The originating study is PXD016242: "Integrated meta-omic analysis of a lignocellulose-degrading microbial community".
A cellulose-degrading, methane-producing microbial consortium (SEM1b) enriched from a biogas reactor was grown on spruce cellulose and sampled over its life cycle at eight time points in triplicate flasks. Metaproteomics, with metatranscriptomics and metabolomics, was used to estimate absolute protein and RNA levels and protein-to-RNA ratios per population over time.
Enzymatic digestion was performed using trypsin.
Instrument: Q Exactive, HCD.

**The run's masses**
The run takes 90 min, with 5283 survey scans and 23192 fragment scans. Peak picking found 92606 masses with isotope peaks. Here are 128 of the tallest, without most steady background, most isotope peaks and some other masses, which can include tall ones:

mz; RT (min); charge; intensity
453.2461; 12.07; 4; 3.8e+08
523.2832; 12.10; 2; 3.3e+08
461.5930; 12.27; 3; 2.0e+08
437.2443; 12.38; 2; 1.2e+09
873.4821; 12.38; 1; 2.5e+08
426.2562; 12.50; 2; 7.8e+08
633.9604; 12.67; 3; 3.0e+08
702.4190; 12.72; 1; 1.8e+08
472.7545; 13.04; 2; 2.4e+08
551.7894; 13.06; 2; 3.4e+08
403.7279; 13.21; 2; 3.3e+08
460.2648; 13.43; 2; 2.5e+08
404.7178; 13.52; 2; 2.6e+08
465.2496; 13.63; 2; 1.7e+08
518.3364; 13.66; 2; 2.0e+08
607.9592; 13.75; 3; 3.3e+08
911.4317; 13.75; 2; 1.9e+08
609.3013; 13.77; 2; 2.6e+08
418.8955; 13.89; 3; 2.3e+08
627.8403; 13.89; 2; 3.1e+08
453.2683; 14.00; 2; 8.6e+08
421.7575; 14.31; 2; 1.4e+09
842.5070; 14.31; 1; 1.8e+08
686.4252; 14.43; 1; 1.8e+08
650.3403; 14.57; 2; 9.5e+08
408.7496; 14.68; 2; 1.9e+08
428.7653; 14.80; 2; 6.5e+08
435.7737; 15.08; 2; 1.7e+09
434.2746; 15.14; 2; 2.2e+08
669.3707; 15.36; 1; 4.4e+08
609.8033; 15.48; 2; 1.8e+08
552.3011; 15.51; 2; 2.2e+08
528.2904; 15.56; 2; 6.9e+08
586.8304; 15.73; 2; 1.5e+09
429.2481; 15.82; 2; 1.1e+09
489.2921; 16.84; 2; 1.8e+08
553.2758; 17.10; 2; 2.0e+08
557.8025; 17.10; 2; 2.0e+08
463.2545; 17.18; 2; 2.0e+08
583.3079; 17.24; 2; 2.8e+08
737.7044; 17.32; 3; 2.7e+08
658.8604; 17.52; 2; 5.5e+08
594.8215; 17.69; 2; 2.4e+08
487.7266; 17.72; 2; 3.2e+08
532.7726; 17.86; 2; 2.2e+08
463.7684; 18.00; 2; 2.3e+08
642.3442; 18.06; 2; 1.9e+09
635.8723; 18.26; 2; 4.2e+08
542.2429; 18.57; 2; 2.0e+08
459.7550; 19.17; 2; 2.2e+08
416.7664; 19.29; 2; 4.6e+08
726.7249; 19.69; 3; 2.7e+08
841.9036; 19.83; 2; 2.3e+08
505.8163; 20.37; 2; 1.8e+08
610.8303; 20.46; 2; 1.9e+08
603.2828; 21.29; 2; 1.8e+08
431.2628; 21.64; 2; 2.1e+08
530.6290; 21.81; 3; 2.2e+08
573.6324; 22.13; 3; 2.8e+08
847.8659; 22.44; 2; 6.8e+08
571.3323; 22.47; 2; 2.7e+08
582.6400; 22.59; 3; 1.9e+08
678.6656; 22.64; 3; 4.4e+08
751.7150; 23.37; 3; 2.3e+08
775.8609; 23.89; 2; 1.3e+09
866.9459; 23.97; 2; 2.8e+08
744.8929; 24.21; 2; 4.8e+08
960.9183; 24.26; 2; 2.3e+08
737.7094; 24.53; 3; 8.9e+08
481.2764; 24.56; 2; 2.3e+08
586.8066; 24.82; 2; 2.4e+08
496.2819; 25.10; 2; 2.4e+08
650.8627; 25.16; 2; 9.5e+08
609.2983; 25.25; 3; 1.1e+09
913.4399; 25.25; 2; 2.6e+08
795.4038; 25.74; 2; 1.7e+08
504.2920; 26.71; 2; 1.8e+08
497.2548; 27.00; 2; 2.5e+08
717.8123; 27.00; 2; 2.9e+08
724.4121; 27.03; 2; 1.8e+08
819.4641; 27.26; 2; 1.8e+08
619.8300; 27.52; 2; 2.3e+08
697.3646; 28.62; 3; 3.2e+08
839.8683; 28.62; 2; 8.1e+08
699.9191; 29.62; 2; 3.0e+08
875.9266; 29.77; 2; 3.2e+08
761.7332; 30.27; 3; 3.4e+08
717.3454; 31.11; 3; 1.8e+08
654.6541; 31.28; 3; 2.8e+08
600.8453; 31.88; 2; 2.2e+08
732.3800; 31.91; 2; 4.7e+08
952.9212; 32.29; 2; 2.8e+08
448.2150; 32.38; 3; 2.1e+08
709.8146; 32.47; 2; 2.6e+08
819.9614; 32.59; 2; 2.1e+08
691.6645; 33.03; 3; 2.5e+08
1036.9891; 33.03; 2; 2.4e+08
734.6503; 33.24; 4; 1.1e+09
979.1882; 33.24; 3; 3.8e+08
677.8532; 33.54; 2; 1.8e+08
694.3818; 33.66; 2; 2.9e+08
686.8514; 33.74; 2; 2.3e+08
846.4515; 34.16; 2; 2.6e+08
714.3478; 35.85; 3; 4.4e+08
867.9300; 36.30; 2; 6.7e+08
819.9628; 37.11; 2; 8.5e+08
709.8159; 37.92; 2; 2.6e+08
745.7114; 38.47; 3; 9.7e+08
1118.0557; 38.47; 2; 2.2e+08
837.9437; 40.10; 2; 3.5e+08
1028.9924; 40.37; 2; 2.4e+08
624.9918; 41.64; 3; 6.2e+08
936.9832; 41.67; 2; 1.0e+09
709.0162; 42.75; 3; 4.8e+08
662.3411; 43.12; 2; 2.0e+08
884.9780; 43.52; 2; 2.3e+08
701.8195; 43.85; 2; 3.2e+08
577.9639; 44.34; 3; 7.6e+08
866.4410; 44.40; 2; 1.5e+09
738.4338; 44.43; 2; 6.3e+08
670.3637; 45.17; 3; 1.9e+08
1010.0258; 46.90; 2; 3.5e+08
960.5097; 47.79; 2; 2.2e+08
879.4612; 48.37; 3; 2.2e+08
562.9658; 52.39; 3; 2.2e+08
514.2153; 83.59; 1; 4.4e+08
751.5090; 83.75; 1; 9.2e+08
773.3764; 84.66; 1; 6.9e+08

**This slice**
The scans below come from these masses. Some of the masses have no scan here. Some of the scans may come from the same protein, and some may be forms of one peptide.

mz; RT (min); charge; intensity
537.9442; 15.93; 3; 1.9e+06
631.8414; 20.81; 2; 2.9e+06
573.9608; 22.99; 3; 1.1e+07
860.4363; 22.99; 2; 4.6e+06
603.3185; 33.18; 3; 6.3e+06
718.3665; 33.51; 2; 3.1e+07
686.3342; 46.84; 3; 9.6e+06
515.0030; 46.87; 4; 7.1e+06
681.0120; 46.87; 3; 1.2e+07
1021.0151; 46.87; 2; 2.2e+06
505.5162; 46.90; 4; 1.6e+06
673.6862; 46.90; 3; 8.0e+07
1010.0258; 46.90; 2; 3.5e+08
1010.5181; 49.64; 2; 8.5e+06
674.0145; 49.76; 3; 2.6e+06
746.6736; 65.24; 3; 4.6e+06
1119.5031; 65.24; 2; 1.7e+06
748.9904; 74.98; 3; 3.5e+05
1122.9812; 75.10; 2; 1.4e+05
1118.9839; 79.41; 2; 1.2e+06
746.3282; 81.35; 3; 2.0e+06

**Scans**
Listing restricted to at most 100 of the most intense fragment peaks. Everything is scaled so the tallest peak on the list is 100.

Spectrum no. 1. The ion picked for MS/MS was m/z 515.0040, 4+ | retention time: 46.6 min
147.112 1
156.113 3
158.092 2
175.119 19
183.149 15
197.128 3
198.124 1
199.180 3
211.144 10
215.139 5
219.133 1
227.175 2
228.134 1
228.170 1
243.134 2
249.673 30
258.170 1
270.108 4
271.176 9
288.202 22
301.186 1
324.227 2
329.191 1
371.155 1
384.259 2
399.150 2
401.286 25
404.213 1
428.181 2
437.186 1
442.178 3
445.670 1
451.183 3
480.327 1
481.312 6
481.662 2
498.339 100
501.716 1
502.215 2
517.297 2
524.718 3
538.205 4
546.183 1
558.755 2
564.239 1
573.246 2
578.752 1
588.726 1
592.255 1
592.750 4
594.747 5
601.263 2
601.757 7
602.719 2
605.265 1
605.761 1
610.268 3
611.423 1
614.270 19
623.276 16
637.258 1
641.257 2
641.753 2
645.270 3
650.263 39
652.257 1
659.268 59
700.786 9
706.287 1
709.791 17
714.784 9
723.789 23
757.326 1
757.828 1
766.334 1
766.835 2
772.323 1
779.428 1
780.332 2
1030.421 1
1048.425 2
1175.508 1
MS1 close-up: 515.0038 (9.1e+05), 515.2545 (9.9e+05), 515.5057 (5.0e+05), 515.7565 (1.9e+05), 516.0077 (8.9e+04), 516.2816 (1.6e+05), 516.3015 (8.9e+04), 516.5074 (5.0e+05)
Identified fragments: y4 (498.34), y4 2+ (249.67), y3 (401.29), y2 (288.20), y1 (175.12), y2-NH3 (271.18), y4-NH3 (481.31), internal-PGD (270.11), y1-NH3 (158.09), internal-IPI (324.23), y3-NH3 (384.26), internal-PGDE (399.15), b8 (1048.43), y4-H2O (480.33), b8-H2O (1030.42), b6 (772.32), y5 (611.42)
Peptide: ELLNTYEFPGDEIPIIR + a calcium ion in place of two protons (+37.947 Da) (site open)
Estimated confidence: weak
Could also be: -
From: Elongation factor Tu (tuf, A3DJ00, Acetivibrio thermocellus), if the peptide is right

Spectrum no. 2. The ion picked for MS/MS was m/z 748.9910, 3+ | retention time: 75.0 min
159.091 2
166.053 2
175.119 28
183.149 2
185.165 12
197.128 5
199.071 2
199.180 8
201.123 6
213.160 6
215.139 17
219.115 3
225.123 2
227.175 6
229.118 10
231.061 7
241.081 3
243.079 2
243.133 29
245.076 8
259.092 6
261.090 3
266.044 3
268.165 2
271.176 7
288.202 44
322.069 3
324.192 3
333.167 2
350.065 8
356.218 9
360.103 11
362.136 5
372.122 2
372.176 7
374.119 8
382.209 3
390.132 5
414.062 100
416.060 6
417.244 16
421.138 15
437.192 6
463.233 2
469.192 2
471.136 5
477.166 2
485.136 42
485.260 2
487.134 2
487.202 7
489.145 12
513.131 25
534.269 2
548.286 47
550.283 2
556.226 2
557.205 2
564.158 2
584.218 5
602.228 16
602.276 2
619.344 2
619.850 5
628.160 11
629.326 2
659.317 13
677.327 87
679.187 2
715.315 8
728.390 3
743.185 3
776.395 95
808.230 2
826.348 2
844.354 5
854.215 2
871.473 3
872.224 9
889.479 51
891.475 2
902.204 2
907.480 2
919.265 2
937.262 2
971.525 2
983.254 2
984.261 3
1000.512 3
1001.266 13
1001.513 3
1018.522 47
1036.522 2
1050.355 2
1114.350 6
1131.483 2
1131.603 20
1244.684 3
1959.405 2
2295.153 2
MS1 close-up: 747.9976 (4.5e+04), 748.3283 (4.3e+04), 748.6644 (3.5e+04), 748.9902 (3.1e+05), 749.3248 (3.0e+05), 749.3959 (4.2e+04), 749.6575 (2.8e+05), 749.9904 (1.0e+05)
Identified fragments: b3 (414.06), y6 (776.40), y5 (677.33), y7 (889.48), y8 (1018.52), y4 (548.29), y2 (288.20), a4 (485.14), internal-EL (243.13), y1 (175.12), b4 (513.13), y9 (1131.60), internal-EL-CO (215.14), y3 (417.24), y5-H2O (659.32), b8 (1001.27), internal-DDEE (489.15), internal-LV-CO (185.17), b5 (628.16), internal-DDE (360.10), internal-VE (229.12), b7 (872.22), internal-ELL (356.22), internal-LL-CO (199.18), internal-DEE (374.12), internal-DE (245.08), b3-CH4SO (350.07), y2-NH3 (271.18), internal-DEEL (487.20), internal-DD (231.06), internal-EEL (372.18), internal-EE (259.09), internal-VE-CO (201.12), internal-LV (213.16), internal-LL (227.18), b9 (1114.35), internal-DM(ox)V (362.14), internal-EME (390.13), internal-EM (261.09), y8-H2O isotope (1001.51), y8-H2O (1000.51), b6 (743.19), y10 (1244.68), y7-H2O (871.47), internal-EE-H2O (241.08), b8-H2O isotope (984.26), b7-H2O (854.22), b8-H2O (983.25), internal-EM-H2O (243.08), b7-CH4SO (808.23), b6-CH4SO (679.19), internal-EL-H2O (225.12), internal-DM(ox)VD (477.17), internal-EME-H2O (372.12), b9-CH4SO (1050.36), internal-EELL (485.26), b5-CH4SO (564.16)
Peptide: C(triox)DM(ox)VDDEELLELVEMEIR
Estimated confidence: strong
Could also be: -
From: Elongation factor Tu (tuf, A3DJ00, Acetivibrio thermocellus)

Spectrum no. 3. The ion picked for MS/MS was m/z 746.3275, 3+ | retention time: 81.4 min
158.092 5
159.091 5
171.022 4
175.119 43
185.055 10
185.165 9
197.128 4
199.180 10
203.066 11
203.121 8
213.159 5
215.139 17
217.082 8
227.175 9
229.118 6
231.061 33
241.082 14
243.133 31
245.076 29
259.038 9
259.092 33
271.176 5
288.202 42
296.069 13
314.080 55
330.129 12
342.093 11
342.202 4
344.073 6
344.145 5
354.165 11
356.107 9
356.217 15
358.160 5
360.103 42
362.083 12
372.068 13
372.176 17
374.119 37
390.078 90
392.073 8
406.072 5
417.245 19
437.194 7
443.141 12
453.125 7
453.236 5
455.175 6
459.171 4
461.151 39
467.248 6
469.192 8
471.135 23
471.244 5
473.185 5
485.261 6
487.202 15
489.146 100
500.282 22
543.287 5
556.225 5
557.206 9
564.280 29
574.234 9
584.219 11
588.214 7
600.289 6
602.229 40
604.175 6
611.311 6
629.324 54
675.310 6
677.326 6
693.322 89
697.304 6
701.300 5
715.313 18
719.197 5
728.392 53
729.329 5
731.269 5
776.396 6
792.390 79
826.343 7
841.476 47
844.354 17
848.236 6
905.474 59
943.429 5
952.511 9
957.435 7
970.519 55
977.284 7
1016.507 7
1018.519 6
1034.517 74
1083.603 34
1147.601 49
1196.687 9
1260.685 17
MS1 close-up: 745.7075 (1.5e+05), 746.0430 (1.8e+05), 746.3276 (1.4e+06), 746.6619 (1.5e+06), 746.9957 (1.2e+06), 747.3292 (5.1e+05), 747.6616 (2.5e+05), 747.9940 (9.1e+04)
Relative to scan 2, the neutral mass is about 7.99 Da lighter. Shared peaks include scan 2's y1, y2 and y3.
Identified fragments: b4 (489.15), b3 (390.08), y5 (693.32), y6 (792.39), y8 (1034.52), y7 (905.47), y8-CH4SO (970.52), y5-CH4SO (629.32), y6-CH4SO (728.39), y9 (1147.60), y7-CH4SO (841.48), y1 (175.12), internal-DDE (360.10), y2 (288.20), a4 (461.15), internal-DEE (374.12), y9-CH4SO (1083.60), internal-EE (259.09), internal-DD (231.06), internal-EL (243.13), internal-DE (245.08), y4 (564.28), b4-H2O (471.14), y4-CH4SO (500.28), y3 (417.25), y10 (1260.69), internal-EEL (372.18), internal-EL-CO (215.14), internal-DEEL (487.20), internal-ELL (356.22), internal-EE-H2O (241.08), b3-H2O (372.07), internal-VDD (330.13), a3 (362.08), internal-EEL-H2O (354.17), internal-DDE-H2O (342.09), internal-DD-CO (203.07), internal-LL-CO (199.18), y10-CH4SO (1196.69), internal-DEE-H2O (356.11), internal-LL (227.18), b2 (259.04), internal-LV-CO (185.17), internal-DE-CO (217.08), y8-H2O (1016.51), b8 (977.28), internal-EELL (485.26), y5-H2O (675.31), b5 (604.18), internal-VE (229.12), b7 (848.24), b6 (719.20), y2-NH3 (271.18), internal-LV (213.16), y1-NH3 (158.09), internal-ELVE (471.24), internal-VDDE (459.17), internal-ELV (342.20)
Peptide: C(pyrocam)DMVDDEELLELVEM(ox)EIR
Estimated confidence: moderate
Could also be: -
From: Elongation factor Tu (tuf, A3DJ00, Acetivibrio thermocellus), if the peptide is right

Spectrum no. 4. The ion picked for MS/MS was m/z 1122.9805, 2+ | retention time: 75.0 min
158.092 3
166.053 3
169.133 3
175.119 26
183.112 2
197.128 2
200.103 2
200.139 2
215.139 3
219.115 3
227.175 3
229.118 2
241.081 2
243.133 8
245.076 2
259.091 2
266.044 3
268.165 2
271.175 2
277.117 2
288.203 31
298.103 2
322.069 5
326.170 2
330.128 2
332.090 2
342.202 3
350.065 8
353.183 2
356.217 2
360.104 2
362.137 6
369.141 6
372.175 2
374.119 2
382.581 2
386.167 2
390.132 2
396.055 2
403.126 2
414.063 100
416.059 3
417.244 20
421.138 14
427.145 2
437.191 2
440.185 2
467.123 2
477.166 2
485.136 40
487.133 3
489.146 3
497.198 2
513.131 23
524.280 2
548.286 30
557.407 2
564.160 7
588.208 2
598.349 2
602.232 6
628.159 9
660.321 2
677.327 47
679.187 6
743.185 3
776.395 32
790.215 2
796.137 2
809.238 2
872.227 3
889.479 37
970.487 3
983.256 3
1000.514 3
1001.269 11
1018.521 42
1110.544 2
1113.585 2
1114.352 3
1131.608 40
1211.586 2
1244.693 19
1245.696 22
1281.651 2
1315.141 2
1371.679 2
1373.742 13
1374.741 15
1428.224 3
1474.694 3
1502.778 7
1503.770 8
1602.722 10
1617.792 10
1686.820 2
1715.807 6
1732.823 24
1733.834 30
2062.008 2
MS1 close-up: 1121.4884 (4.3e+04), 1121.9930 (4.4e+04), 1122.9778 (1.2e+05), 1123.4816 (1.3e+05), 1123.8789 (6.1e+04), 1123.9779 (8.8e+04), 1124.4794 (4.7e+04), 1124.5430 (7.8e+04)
The same neutral mass as scan 2, in a different charge state and at about the same time. Recurring here: that scan's y3, y4, y5, y6, y7, y8, y9 and y10.
Identified fragments: b3 (414.06), y5 (677.33), y8 (1018.52), y9 (1131.61), a4 (485.14), y7 (889.48), y6 (776.40), y2 (288.20), y14 isotope (1733.83), y4 (548.29), y1 (175.12), y14 (1732.82), b4 (513.13), y10 isotope (1245.70), y3 (417.24), y10 (1244.69), y11 isotope (1374.74), y11 (1373.74), b8 (1001.27), y13 (1617.79), b5 (628.16), internal-EL (243.13), y12 isotope (1503.77), b3-CH4SO (350.07), y12 (1502.78), b5-CH4SO (564.16), internal-DM(ox)V (362.14), y14-NH3 (1715.81), b6-CH4SO (679.19), internal-DDEE (489.15), y8-H2O (1000.51), b9 (1114.35), b8-H2O (983.26), b6 (743.19), y1-NH3 (158.09), b7 (872.23), internal-EL-CO (215.14), internal-LL (227.18), internal-ELV (342.20), y2-NH3 (271.18), internal-DEE (374.12), internal-EE (259.09), internal-DDE (360.10), internal-ELL (356.22), internal-DE (245.08), internal-DM(ox)VD (477.17), internal-EME (390.13), y9-H2O (1113.59), internal-EEL (372.18), internal-EE-H2O (241.08), b3-H2O (396.06), internal-VE (229.12), internal-VDD (330.13)
Peptide: C(triox)DM(ox)VDDEELLELVEMEIR
Estimated confidence: strong
Could also be: -
From: Elongation factor Tu (tuf, A3DJ00, Acetivibrio thermocellus)

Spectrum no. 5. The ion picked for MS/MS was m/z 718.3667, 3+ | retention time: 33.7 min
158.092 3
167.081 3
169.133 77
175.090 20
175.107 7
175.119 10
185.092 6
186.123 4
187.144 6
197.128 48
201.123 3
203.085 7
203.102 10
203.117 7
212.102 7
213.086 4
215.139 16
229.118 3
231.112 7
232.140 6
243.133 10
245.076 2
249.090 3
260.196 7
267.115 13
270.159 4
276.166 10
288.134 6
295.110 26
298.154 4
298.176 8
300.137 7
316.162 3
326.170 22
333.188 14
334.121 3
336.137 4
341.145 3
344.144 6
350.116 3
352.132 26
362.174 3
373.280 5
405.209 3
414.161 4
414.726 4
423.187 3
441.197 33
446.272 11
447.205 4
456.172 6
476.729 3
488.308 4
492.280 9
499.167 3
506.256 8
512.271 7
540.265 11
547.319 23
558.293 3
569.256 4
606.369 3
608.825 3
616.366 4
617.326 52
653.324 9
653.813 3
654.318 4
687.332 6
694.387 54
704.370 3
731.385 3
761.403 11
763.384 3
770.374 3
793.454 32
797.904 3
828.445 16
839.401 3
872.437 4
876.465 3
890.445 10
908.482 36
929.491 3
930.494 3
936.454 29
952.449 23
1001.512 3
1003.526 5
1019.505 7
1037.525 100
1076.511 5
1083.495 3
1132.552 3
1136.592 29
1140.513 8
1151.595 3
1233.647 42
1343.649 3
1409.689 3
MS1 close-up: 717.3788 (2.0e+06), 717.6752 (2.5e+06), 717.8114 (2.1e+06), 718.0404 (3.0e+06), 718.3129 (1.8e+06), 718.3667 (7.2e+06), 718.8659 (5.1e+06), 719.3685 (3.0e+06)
Identified fragments: y9 (1037.53), y6 (694.39), y11 2+ (617.33), y11 (1233.65), y8 (908.48), internal-PVED (441.20), y7 (793.45), y10 (1136.59), y5 (547.32), internal-PVE (326.17), y3 (333.19), y4 (446.27), internal-PVEDV (540.27), y1 (175.12), internal-AMP (300.14), y9-H2O (1019.51), y2 (232.14), b3 (344.14), internal-PVEDVF (687.33), internal-PFAM (447.21), b2 (229.12), b7-NH3 (770.37), a2 (201.12), y1-NH3 (158.09), y3-NH3 (316.16)
Peptide: DIDKPFAMPVEDVFTITGR picked at isotope +2
Estimated confidence: very strong
Could also be: -
From: Elongation factor Tu (tuf, A3DJ00, Acetivibrio thermocellus)

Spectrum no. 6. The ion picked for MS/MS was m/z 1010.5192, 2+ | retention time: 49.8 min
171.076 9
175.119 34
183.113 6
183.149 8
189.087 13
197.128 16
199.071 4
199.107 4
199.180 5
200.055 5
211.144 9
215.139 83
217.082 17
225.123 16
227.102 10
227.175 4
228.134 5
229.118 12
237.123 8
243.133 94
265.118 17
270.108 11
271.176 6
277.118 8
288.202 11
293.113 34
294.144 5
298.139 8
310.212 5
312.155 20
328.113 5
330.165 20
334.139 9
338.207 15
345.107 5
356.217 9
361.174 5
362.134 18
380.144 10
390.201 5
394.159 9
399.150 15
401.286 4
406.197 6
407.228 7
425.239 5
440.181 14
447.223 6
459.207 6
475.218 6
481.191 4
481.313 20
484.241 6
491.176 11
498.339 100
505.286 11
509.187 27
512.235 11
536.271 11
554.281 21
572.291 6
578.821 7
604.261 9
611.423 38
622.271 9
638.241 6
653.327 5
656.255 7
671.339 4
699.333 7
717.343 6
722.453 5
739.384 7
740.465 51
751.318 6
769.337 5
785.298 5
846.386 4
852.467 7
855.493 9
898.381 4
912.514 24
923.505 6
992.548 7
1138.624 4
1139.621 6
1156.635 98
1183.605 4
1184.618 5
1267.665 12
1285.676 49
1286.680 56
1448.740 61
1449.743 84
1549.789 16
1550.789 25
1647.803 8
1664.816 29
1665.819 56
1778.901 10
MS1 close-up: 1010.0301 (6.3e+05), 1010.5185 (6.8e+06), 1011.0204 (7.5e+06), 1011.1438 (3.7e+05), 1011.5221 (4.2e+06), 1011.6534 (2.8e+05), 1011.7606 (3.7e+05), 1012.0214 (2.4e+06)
Identified fragments: y4 (498.34), y10 (1156.64), b2 (243.13), y12 isotope (1449.74), a2 (215.14), y12 (1448.74), y11 isotope (1286.68), y14 isotope (1665.82), y6 (740.47), y11 (1285.68), y5 (611.42), y1 (175.12), internal-YE (293.11), y14 (1664.82), internal-N(deam)TYE (509.19), y13 isotope (1550.79), y8 (912.51), b5-H2O (554.28), internal-LN(deam)T-H2O (312.16), internal-LN(deam)T (330.17), y4-NH3 (481.31), internal-N(deam)TY-H2O (362.13), internal-TY (265.12), internal-N(deam)T (217.08), b2-H2O (225.12), y13 (1549.79), b3-H2O (338.21), internal-PGDE (399.15), internal-YEF (440.18), internal-N(deam)T-CO (189.09), internal-LN(deam) (229.12), y11-H2O (1267.67), internal-PGDEI (512.24), y2 (288.20), internal-PGD (270.11), y9 2+ (505.29), internal-N(deam)TY (380.14), b3 (356.22), internal-TYE (394.16), y7 (855.49), internal-IP (211.14), internal-EF (277.12), internal-TY-CO (237.12), internal-IP-CO (183.15), y9-NH3 (992.55), y10 2+ (578.82), y10-H2O isotope (1139.62), b6-H2O (717.34), b5 (572.29), y2-NH3 (271.18), internal-LL-CO (199.18), y6-H2O (722.45), b7-H2O (846.39), y3 (401.29), internal-N(deam)T-H2O (199.07), internal-LL (227.18), y10-H2O (1138.62)
Peptide: ELLN(deam)TYEFPGDEIPIIR
Estimated confidence: very strong
Could also be: -
From: Elongation factor Tu (tuf, A3DJ00, Acetivibrio thermocellus)

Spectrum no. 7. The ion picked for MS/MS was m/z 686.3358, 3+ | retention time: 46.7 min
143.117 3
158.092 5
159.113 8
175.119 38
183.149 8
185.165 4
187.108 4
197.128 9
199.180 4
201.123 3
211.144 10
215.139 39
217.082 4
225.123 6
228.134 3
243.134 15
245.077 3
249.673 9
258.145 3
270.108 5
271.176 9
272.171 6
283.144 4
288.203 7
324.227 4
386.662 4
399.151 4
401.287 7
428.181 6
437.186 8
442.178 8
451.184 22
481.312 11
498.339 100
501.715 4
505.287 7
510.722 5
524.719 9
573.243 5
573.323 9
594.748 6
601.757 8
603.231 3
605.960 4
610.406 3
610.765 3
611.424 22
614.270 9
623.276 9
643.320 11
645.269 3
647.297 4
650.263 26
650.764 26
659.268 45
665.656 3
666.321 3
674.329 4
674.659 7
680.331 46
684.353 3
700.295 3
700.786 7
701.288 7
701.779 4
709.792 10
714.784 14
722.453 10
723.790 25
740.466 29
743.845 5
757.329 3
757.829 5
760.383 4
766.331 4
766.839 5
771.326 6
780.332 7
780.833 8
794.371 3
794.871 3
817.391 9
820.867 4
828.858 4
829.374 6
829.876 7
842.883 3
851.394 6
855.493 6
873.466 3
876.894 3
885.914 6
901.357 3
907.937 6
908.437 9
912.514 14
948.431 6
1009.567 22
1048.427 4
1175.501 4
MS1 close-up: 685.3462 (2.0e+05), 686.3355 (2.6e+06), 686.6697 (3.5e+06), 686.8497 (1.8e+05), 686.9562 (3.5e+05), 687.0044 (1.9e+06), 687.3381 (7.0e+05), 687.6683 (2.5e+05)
Relative to scan 6, the neutral mass is about 36.96 Da heavier. Recurring here: scan 6's y2, y3, y4, y5, y6, y7, y8 and y9 2+.
Identified fragments: y4 (498.34), prec-H2O 3+ (680.33), a2 (215.14), y1 (175.12), y6 (740.47), y9 (1009.57), y5 (611.42), b2 (243.13), y8 (912.51), y4-NH3 (481.31), y16 3+ (643.32), y6-H2O (722.45), internal-IP (211.14), y15 2+ isotope (908.44), y2-NH3 (271.18), y4 2+ (249.67), internal-IP-CO (183.15), y9 2+ (505.29), y3 (401.29), y2 (288.20), y14 2+ (851.39), y7 (855.49), y15 2+ (907.94), b2-H2O (225.12), internal-PGD (270.11), y1-NH3 (158.09), y12 2+ (743.85), internal-PGDE (399.15), internal-IPI (324.23), b8 (1048.43), internal-DE-CO (217.08), y13 2+ isotope (794.87), b7 (901.36), internal-DE (245.08), y13 2+ (794.37), internal-LN (228.13), y14-NH3 2+ (842.88)
Peptide: ELLNTYEFPGDEIPIIR + a calcium ion in place of two protons (+37.947 Da) (site open)
Estimated confidence: strong
Could also be: -
From: Elongation factor Tu (tuf, A3DJ00, Acetivibrio thermocellus)

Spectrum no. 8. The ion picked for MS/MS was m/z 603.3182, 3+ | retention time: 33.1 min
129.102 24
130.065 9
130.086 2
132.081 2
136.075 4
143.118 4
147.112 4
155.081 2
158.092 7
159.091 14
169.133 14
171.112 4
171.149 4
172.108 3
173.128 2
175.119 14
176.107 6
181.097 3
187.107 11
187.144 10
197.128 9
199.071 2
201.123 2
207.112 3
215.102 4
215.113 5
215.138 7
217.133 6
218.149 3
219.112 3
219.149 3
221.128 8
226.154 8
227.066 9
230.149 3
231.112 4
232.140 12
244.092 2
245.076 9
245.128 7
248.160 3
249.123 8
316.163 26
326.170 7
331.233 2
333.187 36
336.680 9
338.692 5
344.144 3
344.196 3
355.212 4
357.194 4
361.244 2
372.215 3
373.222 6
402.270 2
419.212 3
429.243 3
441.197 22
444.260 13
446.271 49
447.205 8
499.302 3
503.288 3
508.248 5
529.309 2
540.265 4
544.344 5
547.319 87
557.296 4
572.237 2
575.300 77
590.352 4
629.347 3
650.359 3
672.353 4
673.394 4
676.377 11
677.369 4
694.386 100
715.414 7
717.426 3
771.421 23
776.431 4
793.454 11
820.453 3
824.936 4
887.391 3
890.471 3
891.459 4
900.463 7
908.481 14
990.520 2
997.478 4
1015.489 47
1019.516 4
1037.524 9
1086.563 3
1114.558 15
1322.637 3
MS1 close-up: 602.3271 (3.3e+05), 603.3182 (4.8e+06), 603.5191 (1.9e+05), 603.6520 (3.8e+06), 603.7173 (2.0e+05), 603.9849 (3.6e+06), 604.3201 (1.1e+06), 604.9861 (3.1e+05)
Identified fragments: y6 (694.39), y5 (547.32), b5 (575.30), y4 (446.27), b9 (1015.49), y3 (333.19), y3-NH3 (316.16), b7 (771.42), internal-PVED (441.20), b10 (1114.56), y8 (908.48), y1 (175.12), internal-PV-CO (169.13), b4 (444.26), y2 (232.14), internal-DV-CO (187.11), y7 (793.45), y6-H2O (676.38), internal-TI-CO (187.14), y9 (1037.52), internal-PV (197.13), b6 2+ (336.68), internal-ED-H2O (227.07), internal-ED (245.08), internal-FT (249.12), internal-PFAM (447.21), internal-FT-CO (221.13), b2 (226.15), internal-PVE (326.17), internal-PF (245.13), y1-NH3 (158.09), internal-TI (215.14), b8 (900.46), internal-PF-CO (217.13), b3 (373.22), b9 2+ (508.25), y6-H2O 2+ (338.69), y2-NH3 (215.11), y8-NH3 (891.46), b9-H2O (997.48), internal-PVEDV (540.27), b6 (672.35), internal-FT-H2O (231.11), y9-H2O (1019.52), internal-DV (215.10), b3-H2O (355.21), y7-NH3 (776.43), a10 (1086.56), y4-NH3 (429.24), internal-VED (344.14), internal-FA (219.11), y8-H2O (890.47), y5-H2O (529.31)
Peptide: KPFAMPVEDVFTITGR
Estimated confidence: very strong
Could also be: -
From: Elongation factor Tu (tuf, A3DJ00, Acetivibrio thermocellus)

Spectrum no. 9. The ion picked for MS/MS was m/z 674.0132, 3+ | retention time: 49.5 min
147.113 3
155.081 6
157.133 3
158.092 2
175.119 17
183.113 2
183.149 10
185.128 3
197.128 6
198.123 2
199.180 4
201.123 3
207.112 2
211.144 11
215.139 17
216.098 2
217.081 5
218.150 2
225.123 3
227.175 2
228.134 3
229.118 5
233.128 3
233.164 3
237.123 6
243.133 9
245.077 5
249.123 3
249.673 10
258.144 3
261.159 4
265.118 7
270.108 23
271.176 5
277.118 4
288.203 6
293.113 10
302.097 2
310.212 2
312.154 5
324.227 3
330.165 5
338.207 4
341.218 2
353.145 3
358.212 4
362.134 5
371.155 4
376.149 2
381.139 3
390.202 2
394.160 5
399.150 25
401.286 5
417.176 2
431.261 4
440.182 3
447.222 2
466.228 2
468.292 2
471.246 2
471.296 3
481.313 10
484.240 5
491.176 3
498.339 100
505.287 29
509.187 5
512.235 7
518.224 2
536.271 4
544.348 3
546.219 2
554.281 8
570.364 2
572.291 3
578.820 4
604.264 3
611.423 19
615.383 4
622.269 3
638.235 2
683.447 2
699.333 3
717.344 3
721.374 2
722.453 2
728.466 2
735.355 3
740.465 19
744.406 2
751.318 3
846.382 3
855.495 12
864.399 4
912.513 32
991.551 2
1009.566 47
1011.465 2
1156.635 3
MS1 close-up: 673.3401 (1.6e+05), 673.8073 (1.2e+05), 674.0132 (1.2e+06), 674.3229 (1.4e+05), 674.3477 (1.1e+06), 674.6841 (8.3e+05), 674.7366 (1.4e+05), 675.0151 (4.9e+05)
Same neutral mass as scan 6, at another charge and at about the same time. Recurring here: that scan's y4, y5, y6, y7, y8, y9 2+, y10 and y10 2+.
Identified fragments: y4 (498.34), y9 (1009.57), y8 (912.51), y9 2+ (505.29), internal-PGDE (399.15), internal-PGD (270.11), y5 (611.42), y6 (740.47), a2 (215.14), y1 (175.12), y7 (855.50), internal-IP (211.14), y4-NH3 (481.31), internal-IP-CO (183.15), internal-YE (293.11), y4 2+ (249.67), b2 (243.13), b5-H2O (554.28), internal-PGDEI (512.24), internal-TY (265.12), internal-TY-CO (237.12), y2 (288.20), internal-PG (155.08), y2-NH3 (271.18), y3 (401.29), internal-N(deam)T (217.08), internal-LN(deam)T-H2O (312.15), internal-LN(deam)T (330.17), internal-TYE (394.16), internal-N(deam)TYE (509.19), internal-DE (245.08), internal-LN(deam) (229.12), internal-EF (277.12), b7 (864.40), b3-H2O (338.21), y10 2+ (578.82), internal-LL-CO (199.18), internal-YEF (440.18), y10 (1156.64), internal-LN(deam)-CO (201.12), internal-EF-CO (249.12), b7-H2O (846.38), b6 (735.36), internal-IPI (324.23), b6-H2O (717.34), b2-H2O (225.12), b5 (572.29), internal-GDE (302.10), internal-FPGD (417.18), y1-NH3 (158.09), internal-LL (227.18), b4 (471.25), y9-H2O (991.55), b8 (1011.47), y6-H2O (722.45), internal-TYE-H2O (376.15)
Peptide: ELLN(deam)TYEFPGDEIPIIR
Estimated confidence: very strong
Could also be: -
From: Elongation factor Tu (tuf, A3DJ00, Acetivibrio thermocellus)

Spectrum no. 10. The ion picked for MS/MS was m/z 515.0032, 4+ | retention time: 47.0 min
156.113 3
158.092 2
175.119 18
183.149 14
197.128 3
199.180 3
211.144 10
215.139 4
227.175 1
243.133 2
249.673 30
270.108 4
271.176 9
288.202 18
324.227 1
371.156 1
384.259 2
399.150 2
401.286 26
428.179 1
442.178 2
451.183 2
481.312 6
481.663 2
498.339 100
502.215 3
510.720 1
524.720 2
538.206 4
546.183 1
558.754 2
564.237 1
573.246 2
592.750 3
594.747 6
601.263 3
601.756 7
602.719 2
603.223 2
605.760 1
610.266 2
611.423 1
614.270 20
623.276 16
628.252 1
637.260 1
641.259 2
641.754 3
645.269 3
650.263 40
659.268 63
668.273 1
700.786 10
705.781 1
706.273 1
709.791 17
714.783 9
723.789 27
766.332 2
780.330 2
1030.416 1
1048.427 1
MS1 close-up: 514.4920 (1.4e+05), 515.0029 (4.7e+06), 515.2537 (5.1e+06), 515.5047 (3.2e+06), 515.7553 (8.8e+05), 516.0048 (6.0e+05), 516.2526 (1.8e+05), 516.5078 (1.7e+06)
Identified fragments: y4 (498.34), y4 2+ (249.67), y3 (401.29), y2 (288.20), y1 (175.12), internal-IP-CO (183.15), internal-IP (211.14), y2-NH3 (271.18), y4-NH3 (481.31), a2 (215.14), internal-PGD (270.11), internal-LL-CO (199.18), y1-NH3 (158.09), b2 (243.13), internal-PGDE (399.15), y3-NH3 (384.26), b8 (1048.43), y5 (611.42), internal-IPI (324.23), internal-LL (227.18), b8-H2O (1030.42)
Peptide: ELLNTYEFPGDEIPIIR plus a calcium ion in place of two protons (+37.947 Da), site not determined
Estimated confidence: weak
Could also be: -
From: Elongation factor Tu (tuf, A3DJ00, Acetivibrio thermocellus), if the peptide is right

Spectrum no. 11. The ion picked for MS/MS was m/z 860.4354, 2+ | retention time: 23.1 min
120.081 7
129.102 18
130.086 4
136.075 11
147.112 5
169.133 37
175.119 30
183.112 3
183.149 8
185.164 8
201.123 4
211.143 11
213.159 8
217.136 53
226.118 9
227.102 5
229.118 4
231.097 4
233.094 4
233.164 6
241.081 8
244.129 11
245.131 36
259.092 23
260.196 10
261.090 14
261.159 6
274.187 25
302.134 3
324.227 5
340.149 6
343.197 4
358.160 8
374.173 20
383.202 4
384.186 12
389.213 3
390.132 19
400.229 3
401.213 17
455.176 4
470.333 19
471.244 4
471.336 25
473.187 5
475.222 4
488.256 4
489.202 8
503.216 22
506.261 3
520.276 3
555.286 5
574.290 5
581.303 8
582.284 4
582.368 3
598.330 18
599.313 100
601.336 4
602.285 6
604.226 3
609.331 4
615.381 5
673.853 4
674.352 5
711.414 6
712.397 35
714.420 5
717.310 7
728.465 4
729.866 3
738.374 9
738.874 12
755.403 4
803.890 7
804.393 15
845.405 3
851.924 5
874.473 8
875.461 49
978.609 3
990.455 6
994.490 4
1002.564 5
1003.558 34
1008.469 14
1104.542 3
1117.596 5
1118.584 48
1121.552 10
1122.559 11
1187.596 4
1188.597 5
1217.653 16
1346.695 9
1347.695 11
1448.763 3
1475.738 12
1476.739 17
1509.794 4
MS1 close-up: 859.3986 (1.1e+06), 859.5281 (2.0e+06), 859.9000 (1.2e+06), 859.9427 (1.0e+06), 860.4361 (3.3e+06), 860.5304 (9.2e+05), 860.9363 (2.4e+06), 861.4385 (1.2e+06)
Identified fragments: y5 (599.31), a2 (217.14), y7 (875.46), y9 (1118.58), b2 (245.13), y6 (712.40), y8 (1003.56), y1 (175.12), internal-EE (259.09), b4 (503.22), b3 (374.17), internal-MEE (390.13), y3 (401.21), y12 isotope (1476.74), y10 (1217.65), b8 (1008.47), internal-ME (261.09), y12 (1475.74), y3-NH3 (384.19), y12 2+ isotope (738.87), y11 isotope (1347.70), b9 isotope (1122.56), internal-DK (244.13), immonium Y (136.08), internal-IP (211.14), b9 (1121.55), y11 (1346.70), y12 2+ (738.37), y5-H2O (581.30), internal-MEEV (489.20), internal-EE-H2O (241.08), internal-EEV (358.16), internal-IP-CO (183.15), y13 2+ (803.89), b6 (717.31), b8-H2O (990.46), b5 (602.29), internal-EEV-H2O (340.15), a5 (574.29), internal-PQ(deam) (227.10), y11 2+ isotope (674.35), internal-EEVD (473.19), prec-NH3 2+ (851.92), y5-NH3 (582.28), internal-EV-CO (201.12), y11 2+ (673.85), internal-VDK (343.20), y3-H2O (383.20), internal-EE-CO (231.10), a4 (475.22), internal-EV (229.12), internal-ME-CO (233.09), y10 2+ (609.33), b7 (845.41), internal-VDKY (506.26), internal-DKYI (520.28)
Peptide: LMEEVDKYIPTPQ(deam)R
Estimated confidence: strong
Could also be: -
From: Elongation factor Tu (tuf, A3DJ00, Acetivibrio thermocellus)

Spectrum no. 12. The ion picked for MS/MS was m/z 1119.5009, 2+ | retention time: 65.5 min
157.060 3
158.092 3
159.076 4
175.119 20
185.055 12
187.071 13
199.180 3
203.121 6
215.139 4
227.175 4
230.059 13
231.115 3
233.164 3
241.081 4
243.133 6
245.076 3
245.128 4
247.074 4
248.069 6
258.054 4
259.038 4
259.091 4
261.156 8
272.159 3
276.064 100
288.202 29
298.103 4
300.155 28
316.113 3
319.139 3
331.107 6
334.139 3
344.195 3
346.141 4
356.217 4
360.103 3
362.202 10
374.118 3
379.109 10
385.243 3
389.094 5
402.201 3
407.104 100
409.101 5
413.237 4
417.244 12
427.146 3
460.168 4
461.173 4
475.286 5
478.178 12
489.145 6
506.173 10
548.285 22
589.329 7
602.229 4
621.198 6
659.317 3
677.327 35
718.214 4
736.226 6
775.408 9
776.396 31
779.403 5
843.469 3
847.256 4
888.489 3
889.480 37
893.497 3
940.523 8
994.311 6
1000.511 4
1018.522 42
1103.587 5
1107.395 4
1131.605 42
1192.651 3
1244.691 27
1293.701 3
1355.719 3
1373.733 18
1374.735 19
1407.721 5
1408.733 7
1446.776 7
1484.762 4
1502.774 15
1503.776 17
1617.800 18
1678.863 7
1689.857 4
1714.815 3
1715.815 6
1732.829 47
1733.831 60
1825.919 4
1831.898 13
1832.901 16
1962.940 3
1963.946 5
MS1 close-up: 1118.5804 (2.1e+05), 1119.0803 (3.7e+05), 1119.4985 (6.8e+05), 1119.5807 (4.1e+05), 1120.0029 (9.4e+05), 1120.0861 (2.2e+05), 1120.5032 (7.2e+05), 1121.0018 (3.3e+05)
Relative to scan 4, the neutral mass is about 6.96 Da lighter. Shared peaks include that scan's y7, y8, y9, y10, y11, y12, y13 and y14. Moved by the same mass: that scan's b3 to 407.10, b4 to 506.17, b5 to 621.20, b6 to 736.23, b8 to 994.31.
Identified fragments: b2 (276.06), b3 (407.10), y14 isotope (1733.83), y14 (1732.83), y9 (1131.61), y8 (1018.52), y7 (889.48), y5 (677.33), y6 (776.40), y2 (288.20), y10 (1244.69), y4 (548.29), y1 (175.12), y11 isotope (1374.74), y13 (1617.80), y11 (1373.73), y12 isotope (1503.78), y15 isotope (1832.90), y12 (1502.77), y15 (1831.90), y3 (417.24), a4 (478.18), a3 (379.11), b4 (506.17), internal-DDEE (489.15), internal-EL (243.13), b5 (621.20), b6 (736.23), a2 (248.07), y14-NH3 (1715.82), b8 (994.31), internal-MV-CO (203.12), y16 isotope (1963.95), b3-H2O (389.09), internal-DM (247.07), b7-H2O (847.26), internal-EE (259.09), internal-EE-H2O (241.08), internal-ELL (356.22), b9 (1107.40), b2-H2O (258.05), y12-H2O (1484.76), b6-H2O (718.21), y8-H2O (1000.51), internal-DMV (346.14), internal-EL-CO (215.14), internal-LL (227.18), internal-LL-CO (199.18), y1-NH3 (158.09), internal-DDE (360.10), internal-DEE (374.12), internal-MV (231.12), y5-H2O (659.32), y11-H2O (1355.72), y14-H2O (1714.82), y16 (1962.94), internal-DE (245.08)
Peptide: C(cam)DMVDDEELLELVEMEIR
Estimated confidence: very strong
Could also be: -
From: Elongation factor Tu (tuf, A3DJ00, Acetivibrio thermocellus)

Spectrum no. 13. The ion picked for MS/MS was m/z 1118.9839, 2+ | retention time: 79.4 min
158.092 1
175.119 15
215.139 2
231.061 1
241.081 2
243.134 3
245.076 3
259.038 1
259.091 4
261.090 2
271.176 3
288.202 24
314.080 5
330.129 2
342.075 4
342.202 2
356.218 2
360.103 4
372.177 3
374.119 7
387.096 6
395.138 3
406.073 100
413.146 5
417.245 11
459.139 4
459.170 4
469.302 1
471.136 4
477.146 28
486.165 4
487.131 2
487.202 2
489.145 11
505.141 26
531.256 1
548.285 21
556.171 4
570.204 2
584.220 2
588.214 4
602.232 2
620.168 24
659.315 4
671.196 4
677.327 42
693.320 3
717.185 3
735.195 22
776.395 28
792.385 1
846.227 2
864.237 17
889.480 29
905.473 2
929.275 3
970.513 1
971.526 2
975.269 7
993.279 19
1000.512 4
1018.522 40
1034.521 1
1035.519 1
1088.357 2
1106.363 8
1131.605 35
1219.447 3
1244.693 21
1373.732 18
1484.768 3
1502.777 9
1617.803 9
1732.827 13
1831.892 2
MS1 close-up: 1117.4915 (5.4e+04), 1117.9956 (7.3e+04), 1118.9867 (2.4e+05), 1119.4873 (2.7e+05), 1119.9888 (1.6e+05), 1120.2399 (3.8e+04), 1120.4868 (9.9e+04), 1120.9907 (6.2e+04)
Against scan 12, this peptide measures about 1.03 Da lighter. Shared peaks include scan 12's y8, y9, y10, y11, y12, y13, y14 and y15. Shifted by that mass: scan 12's b3 to 406.07, b4 to 505.14, b5 to 620.17, b6 to 735.20, b8 to 993.28.
Identified fragments: b3 (406.07), y5 (677.33), y8 (1018.52), y9 (1131.61), y7 (889.48), y6 (776.40), a4 (477.15), b4 (505.14), y2 (288.20), b5 (620.17), b6 (735.20), y4 (548.29), y10 (1244.69), b8 (993.28), y11 (1373.73), b7 (864.24), y1 (175.12), y14 (1732.83), y3 (417.25), internal-DDEE (489.15), y13 (1617.80), y12 (1502.78), b9 (1106.36), internal-DEE (374.12), b8-H2O (975.27), internal-DDE (360.10), internal-VDDE (459.17), b6-CH4SO (671.20), y8-H2O (1000.51), internal-EE (259.09), y5-H2O (659.32), b3-CH4SO (342.08), b5-CH4SO (556.17), b10 (1219.45), b6-H2O (717.19), internal-DE (245.08), internal-EL (243.13), b8-CH4SO (929.28), y2-NH3 (271.18), y12-H2O (1484.77), internal-EEL (372.18), internal-VDD (330.13), b7-H2O (846.23), internal-EL-CO (215.14), y15 (1831.89), internal-EM (261.09), b4-H2O (487.13), b9-H2O (1088.36), internal-ELL (356.22), internal-EE-H2O (241.08), internal-DEEL (487.20), internal-ELV (342.20), internal-DD (231.06), internal-LLEL (469.30), y4-NH3 (531.26), y1-NH3 (158.09), b2 (259.04)
Peptide: C(pyrocam)DM(ox)VDDEELLELVEMEIR
Estimated confidence: moderate
Could also be: -
From: Elongation factor Tu (tuf, A3DJ00, Acetivibrio thermocellus), if the peptide is right

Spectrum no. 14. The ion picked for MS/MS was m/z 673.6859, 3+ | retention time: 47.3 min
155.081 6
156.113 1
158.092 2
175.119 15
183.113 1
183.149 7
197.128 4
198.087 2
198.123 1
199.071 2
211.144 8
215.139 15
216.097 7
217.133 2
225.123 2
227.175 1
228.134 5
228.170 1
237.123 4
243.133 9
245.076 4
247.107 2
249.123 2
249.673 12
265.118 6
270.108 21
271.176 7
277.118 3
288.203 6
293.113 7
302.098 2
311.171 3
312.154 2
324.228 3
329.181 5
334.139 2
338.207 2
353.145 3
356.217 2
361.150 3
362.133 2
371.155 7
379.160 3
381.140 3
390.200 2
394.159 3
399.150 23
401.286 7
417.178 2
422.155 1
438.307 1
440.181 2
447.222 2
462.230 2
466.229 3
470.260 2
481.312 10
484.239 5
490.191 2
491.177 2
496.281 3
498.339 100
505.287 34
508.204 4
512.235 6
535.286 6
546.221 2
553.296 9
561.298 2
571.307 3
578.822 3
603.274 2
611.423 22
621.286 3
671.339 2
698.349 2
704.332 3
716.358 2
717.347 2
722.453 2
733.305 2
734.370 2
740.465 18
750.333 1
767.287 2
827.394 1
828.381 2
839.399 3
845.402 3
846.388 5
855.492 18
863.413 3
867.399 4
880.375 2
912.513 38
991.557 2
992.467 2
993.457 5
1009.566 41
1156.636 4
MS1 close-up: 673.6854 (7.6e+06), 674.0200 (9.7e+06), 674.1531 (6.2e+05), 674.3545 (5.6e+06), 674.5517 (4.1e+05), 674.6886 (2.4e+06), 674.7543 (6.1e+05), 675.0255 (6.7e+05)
Relative to scan 9, the neutral mass is about 0.98 Da lighter. The peaks in common include that scan's y5, y6, y7, y8, y9, y9 2+, y10 and y10 2+. Shifted by that mass: scan 9's b4 to 470.26, b5 to 571.31, b6 to 734.37, b7 to 863.41.
Identified fragments: y4 (498.34), y9 (1009.57), y8 (912.51), y9 2+ (505.29), internal-PGDE (399.15), y5 (611.42), internal-PGD (270.11), y6 (740.47), y7 (855.49), a2 (215.14), y1 (175.12), y4 2+ (249.67), y4-NH3 (481.31), b2 (243.13), b5-H2O (553.30), internal-IP (211.14), internal-IP-CO (183.15), internal-NT (216.10), internal-YE (293.11), y2-NH3 (271.18), y3 (401.29), internal-PG (155.08), internal-PGDEI (512.24), y2 (288.20), internal-TY (265.12), internal-LN (228.13), b7-NH3 (846.39), internal-LNT (329.18), b8-NH3 (993.46), internal-NTYE (508.20), internal-TY-CO (237.12), y10 (1156.64), internal-DE (245.08), b7-H2O (845.40), internal-TYE (394.16), internal-NTY (379.16), internal-IPI (324.23), y10 2+ (578.82), internal-EF (277.12), internal-NTY-H2O (361.15), b5 (571.31), b7 (863.41), y9-H2O 2+ (496.28), internal-LNT-H2O (311.17), b3-H2O (338.21), internal-FPGD (417.18), y6-H2O (722.45), internal-NT-H2O (198.09), b2-H2O (225.12), internal-YEF (440.18), internal-GDE (302.10), y1-NH3 (158.09), b6 (734.37), b3 (356.22), b4 (470.26), internal-EF-CO (249.12), b8-H2O (992.47), b6-NH3 (717.35), y9-H2O (991.56), b6-H2O (716.36), internal-TY-H2O (247.11), internal-LL (227.18)
Peptide: ELLNTYEFPGDEIPIIR
Estimated confidence: very strong
Could also be: -
From: Elongation factor Tu (tuf, A3DJ00, Acetivibrio thermocellus)

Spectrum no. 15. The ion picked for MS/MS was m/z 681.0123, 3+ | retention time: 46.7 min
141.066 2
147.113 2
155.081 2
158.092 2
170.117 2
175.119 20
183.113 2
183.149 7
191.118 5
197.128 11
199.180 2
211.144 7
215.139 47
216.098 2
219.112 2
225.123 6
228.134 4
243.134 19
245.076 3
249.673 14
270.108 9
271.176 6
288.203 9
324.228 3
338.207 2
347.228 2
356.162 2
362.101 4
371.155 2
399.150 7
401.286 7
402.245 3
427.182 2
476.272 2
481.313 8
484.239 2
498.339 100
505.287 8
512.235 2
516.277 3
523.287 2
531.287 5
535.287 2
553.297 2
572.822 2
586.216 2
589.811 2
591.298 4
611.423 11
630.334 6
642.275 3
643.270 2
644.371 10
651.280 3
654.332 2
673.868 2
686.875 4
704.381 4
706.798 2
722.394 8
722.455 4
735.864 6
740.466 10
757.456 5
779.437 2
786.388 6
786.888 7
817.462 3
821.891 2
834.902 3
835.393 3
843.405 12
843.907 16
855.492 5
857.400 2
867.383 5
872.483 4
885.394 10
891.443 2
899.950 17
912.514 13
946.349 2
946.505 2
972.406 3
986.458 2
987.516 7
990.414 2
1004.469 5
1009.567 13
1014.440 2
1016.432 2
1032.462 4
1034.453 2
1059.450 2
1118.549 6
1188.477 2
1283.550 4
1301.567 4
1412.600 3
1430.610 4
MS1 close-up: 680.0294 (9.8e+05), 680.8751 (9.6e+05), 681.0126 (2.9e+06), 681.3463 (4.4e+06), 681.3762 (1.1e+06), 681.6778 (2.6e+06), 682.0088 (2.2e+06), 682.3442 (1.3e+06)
Relative to scan 14, this peptide measures about 21.98 Da heavier. Shared peaks include that scan's y4, y4 2+, y5, y6, y7, y8, y9 and y9 2+. Shifted by that mass: that scan's b7 to 885.39.
Identified fragments: y4 (498.34), a2 (215.14), y1 (175.12), b2 (243.13), y15 2+ (899.95), y14 2+ isotope (843.91), y4 2+ (249.67), y8 (912.51), y9 (1009.57), y14 2+ (843.41), y5 (611.42), y6 (740.47), b7 (885.39), internal-PGD (270.11), y2 (288.20), y4-NH3 (481.31), y9 2+ (505.29), internal-IP-CO (183.15), y13 2+ isotope (786.89), y3 (401.29), internal-IP (211.14), internal-PGDE (399.15), y2-NH3 (271.18), y13 2+ (786.39), b2-H2O (225.12), y12 2+ (735.86), y7 (855.49), a8 (1004.47), b7-H2O (867.38), y6-H2O (722.46), internal-LN (228.13), b8 (1032.46), b12 (1430.61), b11 (1301.57), b11-H2O (1283.55), internal-DE (245.08), b12-H2O (1412.60), y14-NH3 2+ (834.90), internal-IPI (324.23), internal-PG (155.08), internal-PGDEI (512.24), y11 2+ (654.33), a7 (857.40), y1-NH3 (158.09), b5-H2O (553.30), b3-H2O (338.21), y15-NH3 2+ (891.44), internal-NT (216.10)
Peptide: ELLNTYEFPGDEIPIIR, carrying a sodium ion in place of a proton (+21.982 Da) at an undetermined site
Estimated confidence: strong
Could also be: -
From: Elongation factor Tu (tuf, A3DJ00, Acetivibrio thermocellus)

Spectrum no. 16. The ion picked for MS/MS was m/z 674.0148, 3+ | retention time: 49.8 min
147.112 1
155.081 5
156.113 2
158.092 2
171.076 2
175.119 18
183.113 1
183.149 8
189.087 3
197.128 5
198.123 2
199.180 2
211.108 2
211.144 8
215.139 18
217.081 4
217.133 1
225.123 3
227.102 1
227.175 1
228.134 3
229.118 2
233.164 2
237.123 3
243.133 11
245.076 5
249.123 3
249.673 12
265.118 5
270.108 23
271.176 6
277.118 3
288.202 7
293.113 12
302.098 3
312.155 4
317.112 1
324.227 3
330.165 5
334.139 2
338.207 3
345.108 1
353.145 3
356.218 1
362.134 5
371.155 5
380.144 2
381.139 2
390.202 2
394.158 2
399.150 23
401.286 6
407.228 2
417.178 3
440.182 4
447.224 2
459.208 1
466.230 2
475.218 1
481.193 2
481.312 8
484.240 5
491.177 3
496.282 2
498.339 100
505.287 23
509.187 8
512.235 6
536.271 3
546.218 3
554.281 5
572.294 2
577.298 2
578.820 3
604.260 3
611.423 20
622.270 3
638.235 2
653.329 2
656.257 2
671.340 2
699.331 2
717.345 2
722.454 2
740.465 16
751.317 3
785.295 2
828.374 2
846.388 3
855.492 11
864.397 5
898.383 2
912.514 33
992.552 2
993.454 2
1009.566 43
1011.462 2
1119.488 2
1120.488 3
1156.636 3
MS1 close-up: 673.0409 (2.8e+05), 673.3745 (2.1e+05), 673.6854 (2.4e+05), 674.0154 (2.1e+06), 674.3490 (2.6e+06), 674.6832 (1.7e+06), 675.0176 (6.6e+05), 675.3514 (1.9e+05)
Same neutral mass as scan 6, at another charge and at about the same time. Shared peaks include that scan's y4, y5, y6, y7, y8, y9 2+, y10 and y10 2+.
Identified fragments: y4 (498.34), y9 (1009.57), y8 (912.51), y9 2+ (505.29), internal-PGDE (399.15), internal-PGD (270.11), y5 (611.42), a2 (215.14), y1 (175.12), y6 (740.47), y4 2+ (249.67), internal-YE (293.11), y7 (855.49), b2 (243.13), internal-IP-CO (183.15), y4-NH3 (481.31), internal-N(deam)TYE (509.19), internal-IP (211.14), y2 (288.20), y3 (401.29), internal-PGDEI (512.24), y2-NH3 (271.18), b5-H2O (554.28), internal-PG (155.08), internal-TY (265.12), internal-N(deam)TY-H2O (362.13), b7 (864.40), internal-LN(deam)T (330.17), internal-DE (245.08), internal-LN(deam)T-H2O (312.16), internal-YEF (440.18), internal-N(deam)T (217.08), y10 2+ (578.82), internal-EF (277.12), y10 (1156.64), internal-EF-CO (249.12), b3-H2O (338.21), b2-H2O (225.12), internal-FPGD (417.18), internal-IPI (324.23), internal-TY-CO (237.12), b7-H2O (846.39), internal-N(deam)T-CO (189.09), internal-GDE (302.10), internal-LL-CO (199.18), y1-NH3 (158.09), b6-H2O (717.35), b5 (572.29), internal-N(deam)TY (380.14), internal-LN(deam) (229.12), b8 (1011.46), internal-TYE (394.16), y9-H2O 2+ (496.28), b8-H2O (993.45), y6-H2O (722.45), internal-LL (227.18), b3 (356.22)
Peptide: ELLN(deam)TYEFPGDEIPIIR
Estimated confidence: very strong
Could also be: -
From: Elongation factor Tu (tuf, A3DJ00, Acetivibrio thermocellus)

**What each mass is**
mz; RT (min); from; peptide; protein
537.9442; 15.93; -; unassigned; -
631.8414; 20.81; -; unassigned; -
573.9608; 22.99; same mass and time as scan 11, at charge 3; LMEEVDKYIPTPQ(deam)R; tuf
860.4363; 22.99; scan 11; LMEEVDKYIPTPQ(deam)R; tuf
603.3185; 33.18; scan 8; KPFAMPVEDVFTITGR; tuf
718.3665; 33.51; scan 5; DIDKPFAMPVEDVFTITGR picked at isotope +2; tuf
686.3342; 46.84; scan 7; ELLNTYEFPGDEIPIIR with a calcium ion in place of two protons (+37.947 Da); the site is not settled; tuf
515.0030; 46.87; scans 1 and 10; ELLNTYEFPGDEIPIIR, carrying a calcium ion in place of two protons (+37.947 Da) at an undetermined site (only a guess); tuf, if the peptide is right
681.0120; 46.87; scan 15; ELLNTYEFPGDEIPIIR, carrying a sodium ion in place of a proton (+21.982 Da) at an undetermined site; tuf
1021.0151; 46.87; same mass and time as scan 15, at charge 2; ELLNTYEFPGDEIPIIR and a sodium ion in place of a proton (+21.982 Da), position not fixed by the fragments; tuf
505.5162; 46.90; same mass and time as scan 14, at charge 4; ELLNTYEFPGDEIPIIR; tuf
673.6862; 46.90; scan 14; ELLNTYEFPGDEIPIIR; tuf
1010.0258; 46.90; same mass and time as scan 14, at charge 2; ELLNTYEFPGDEIPIIR; tuf
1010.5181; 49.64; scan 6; ELLN(deam)TYEFPGDEIPIIR; tuf
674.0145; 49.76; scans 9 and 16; ELLN(deam)TYEFPGDEIPIIR; tuf
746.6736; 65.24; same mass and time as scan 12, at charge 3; C(cam)DMVDDEELLELVEMEIR; tuf
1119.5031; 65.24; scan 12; C(cam)DMVDDEELLELVEMEIR; tuf
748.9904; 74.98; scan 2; C(triox)DM(ox)VDDEELLELVEMEIR; tuf
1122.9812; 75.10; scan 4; C(triox)DM(ox)VDDEELLELVEMEIR; tuf
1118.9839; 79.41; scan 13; C(pyrocam)DM(ox)VDDEELLELVEMEIR (uncertain); tuf, if the peptide is right
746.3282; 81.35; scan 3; C(pyrocam)DMVDDEELLELVEM(ox)EIR (uncertain); tuf, if the peptide is right

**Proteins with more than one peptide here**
- Scans 2, 4, 5, 6, 7, 8, 9, 11, 12, 14, 15 and 16: 5 peptides of Elongation factor Tu (tuf, A3DJ00, Acetivibrio thermocellus). These scans cover residues 138-172 and 197-229 of its 400 residues. Scans 1, 3, 10 and 13 may belong here too.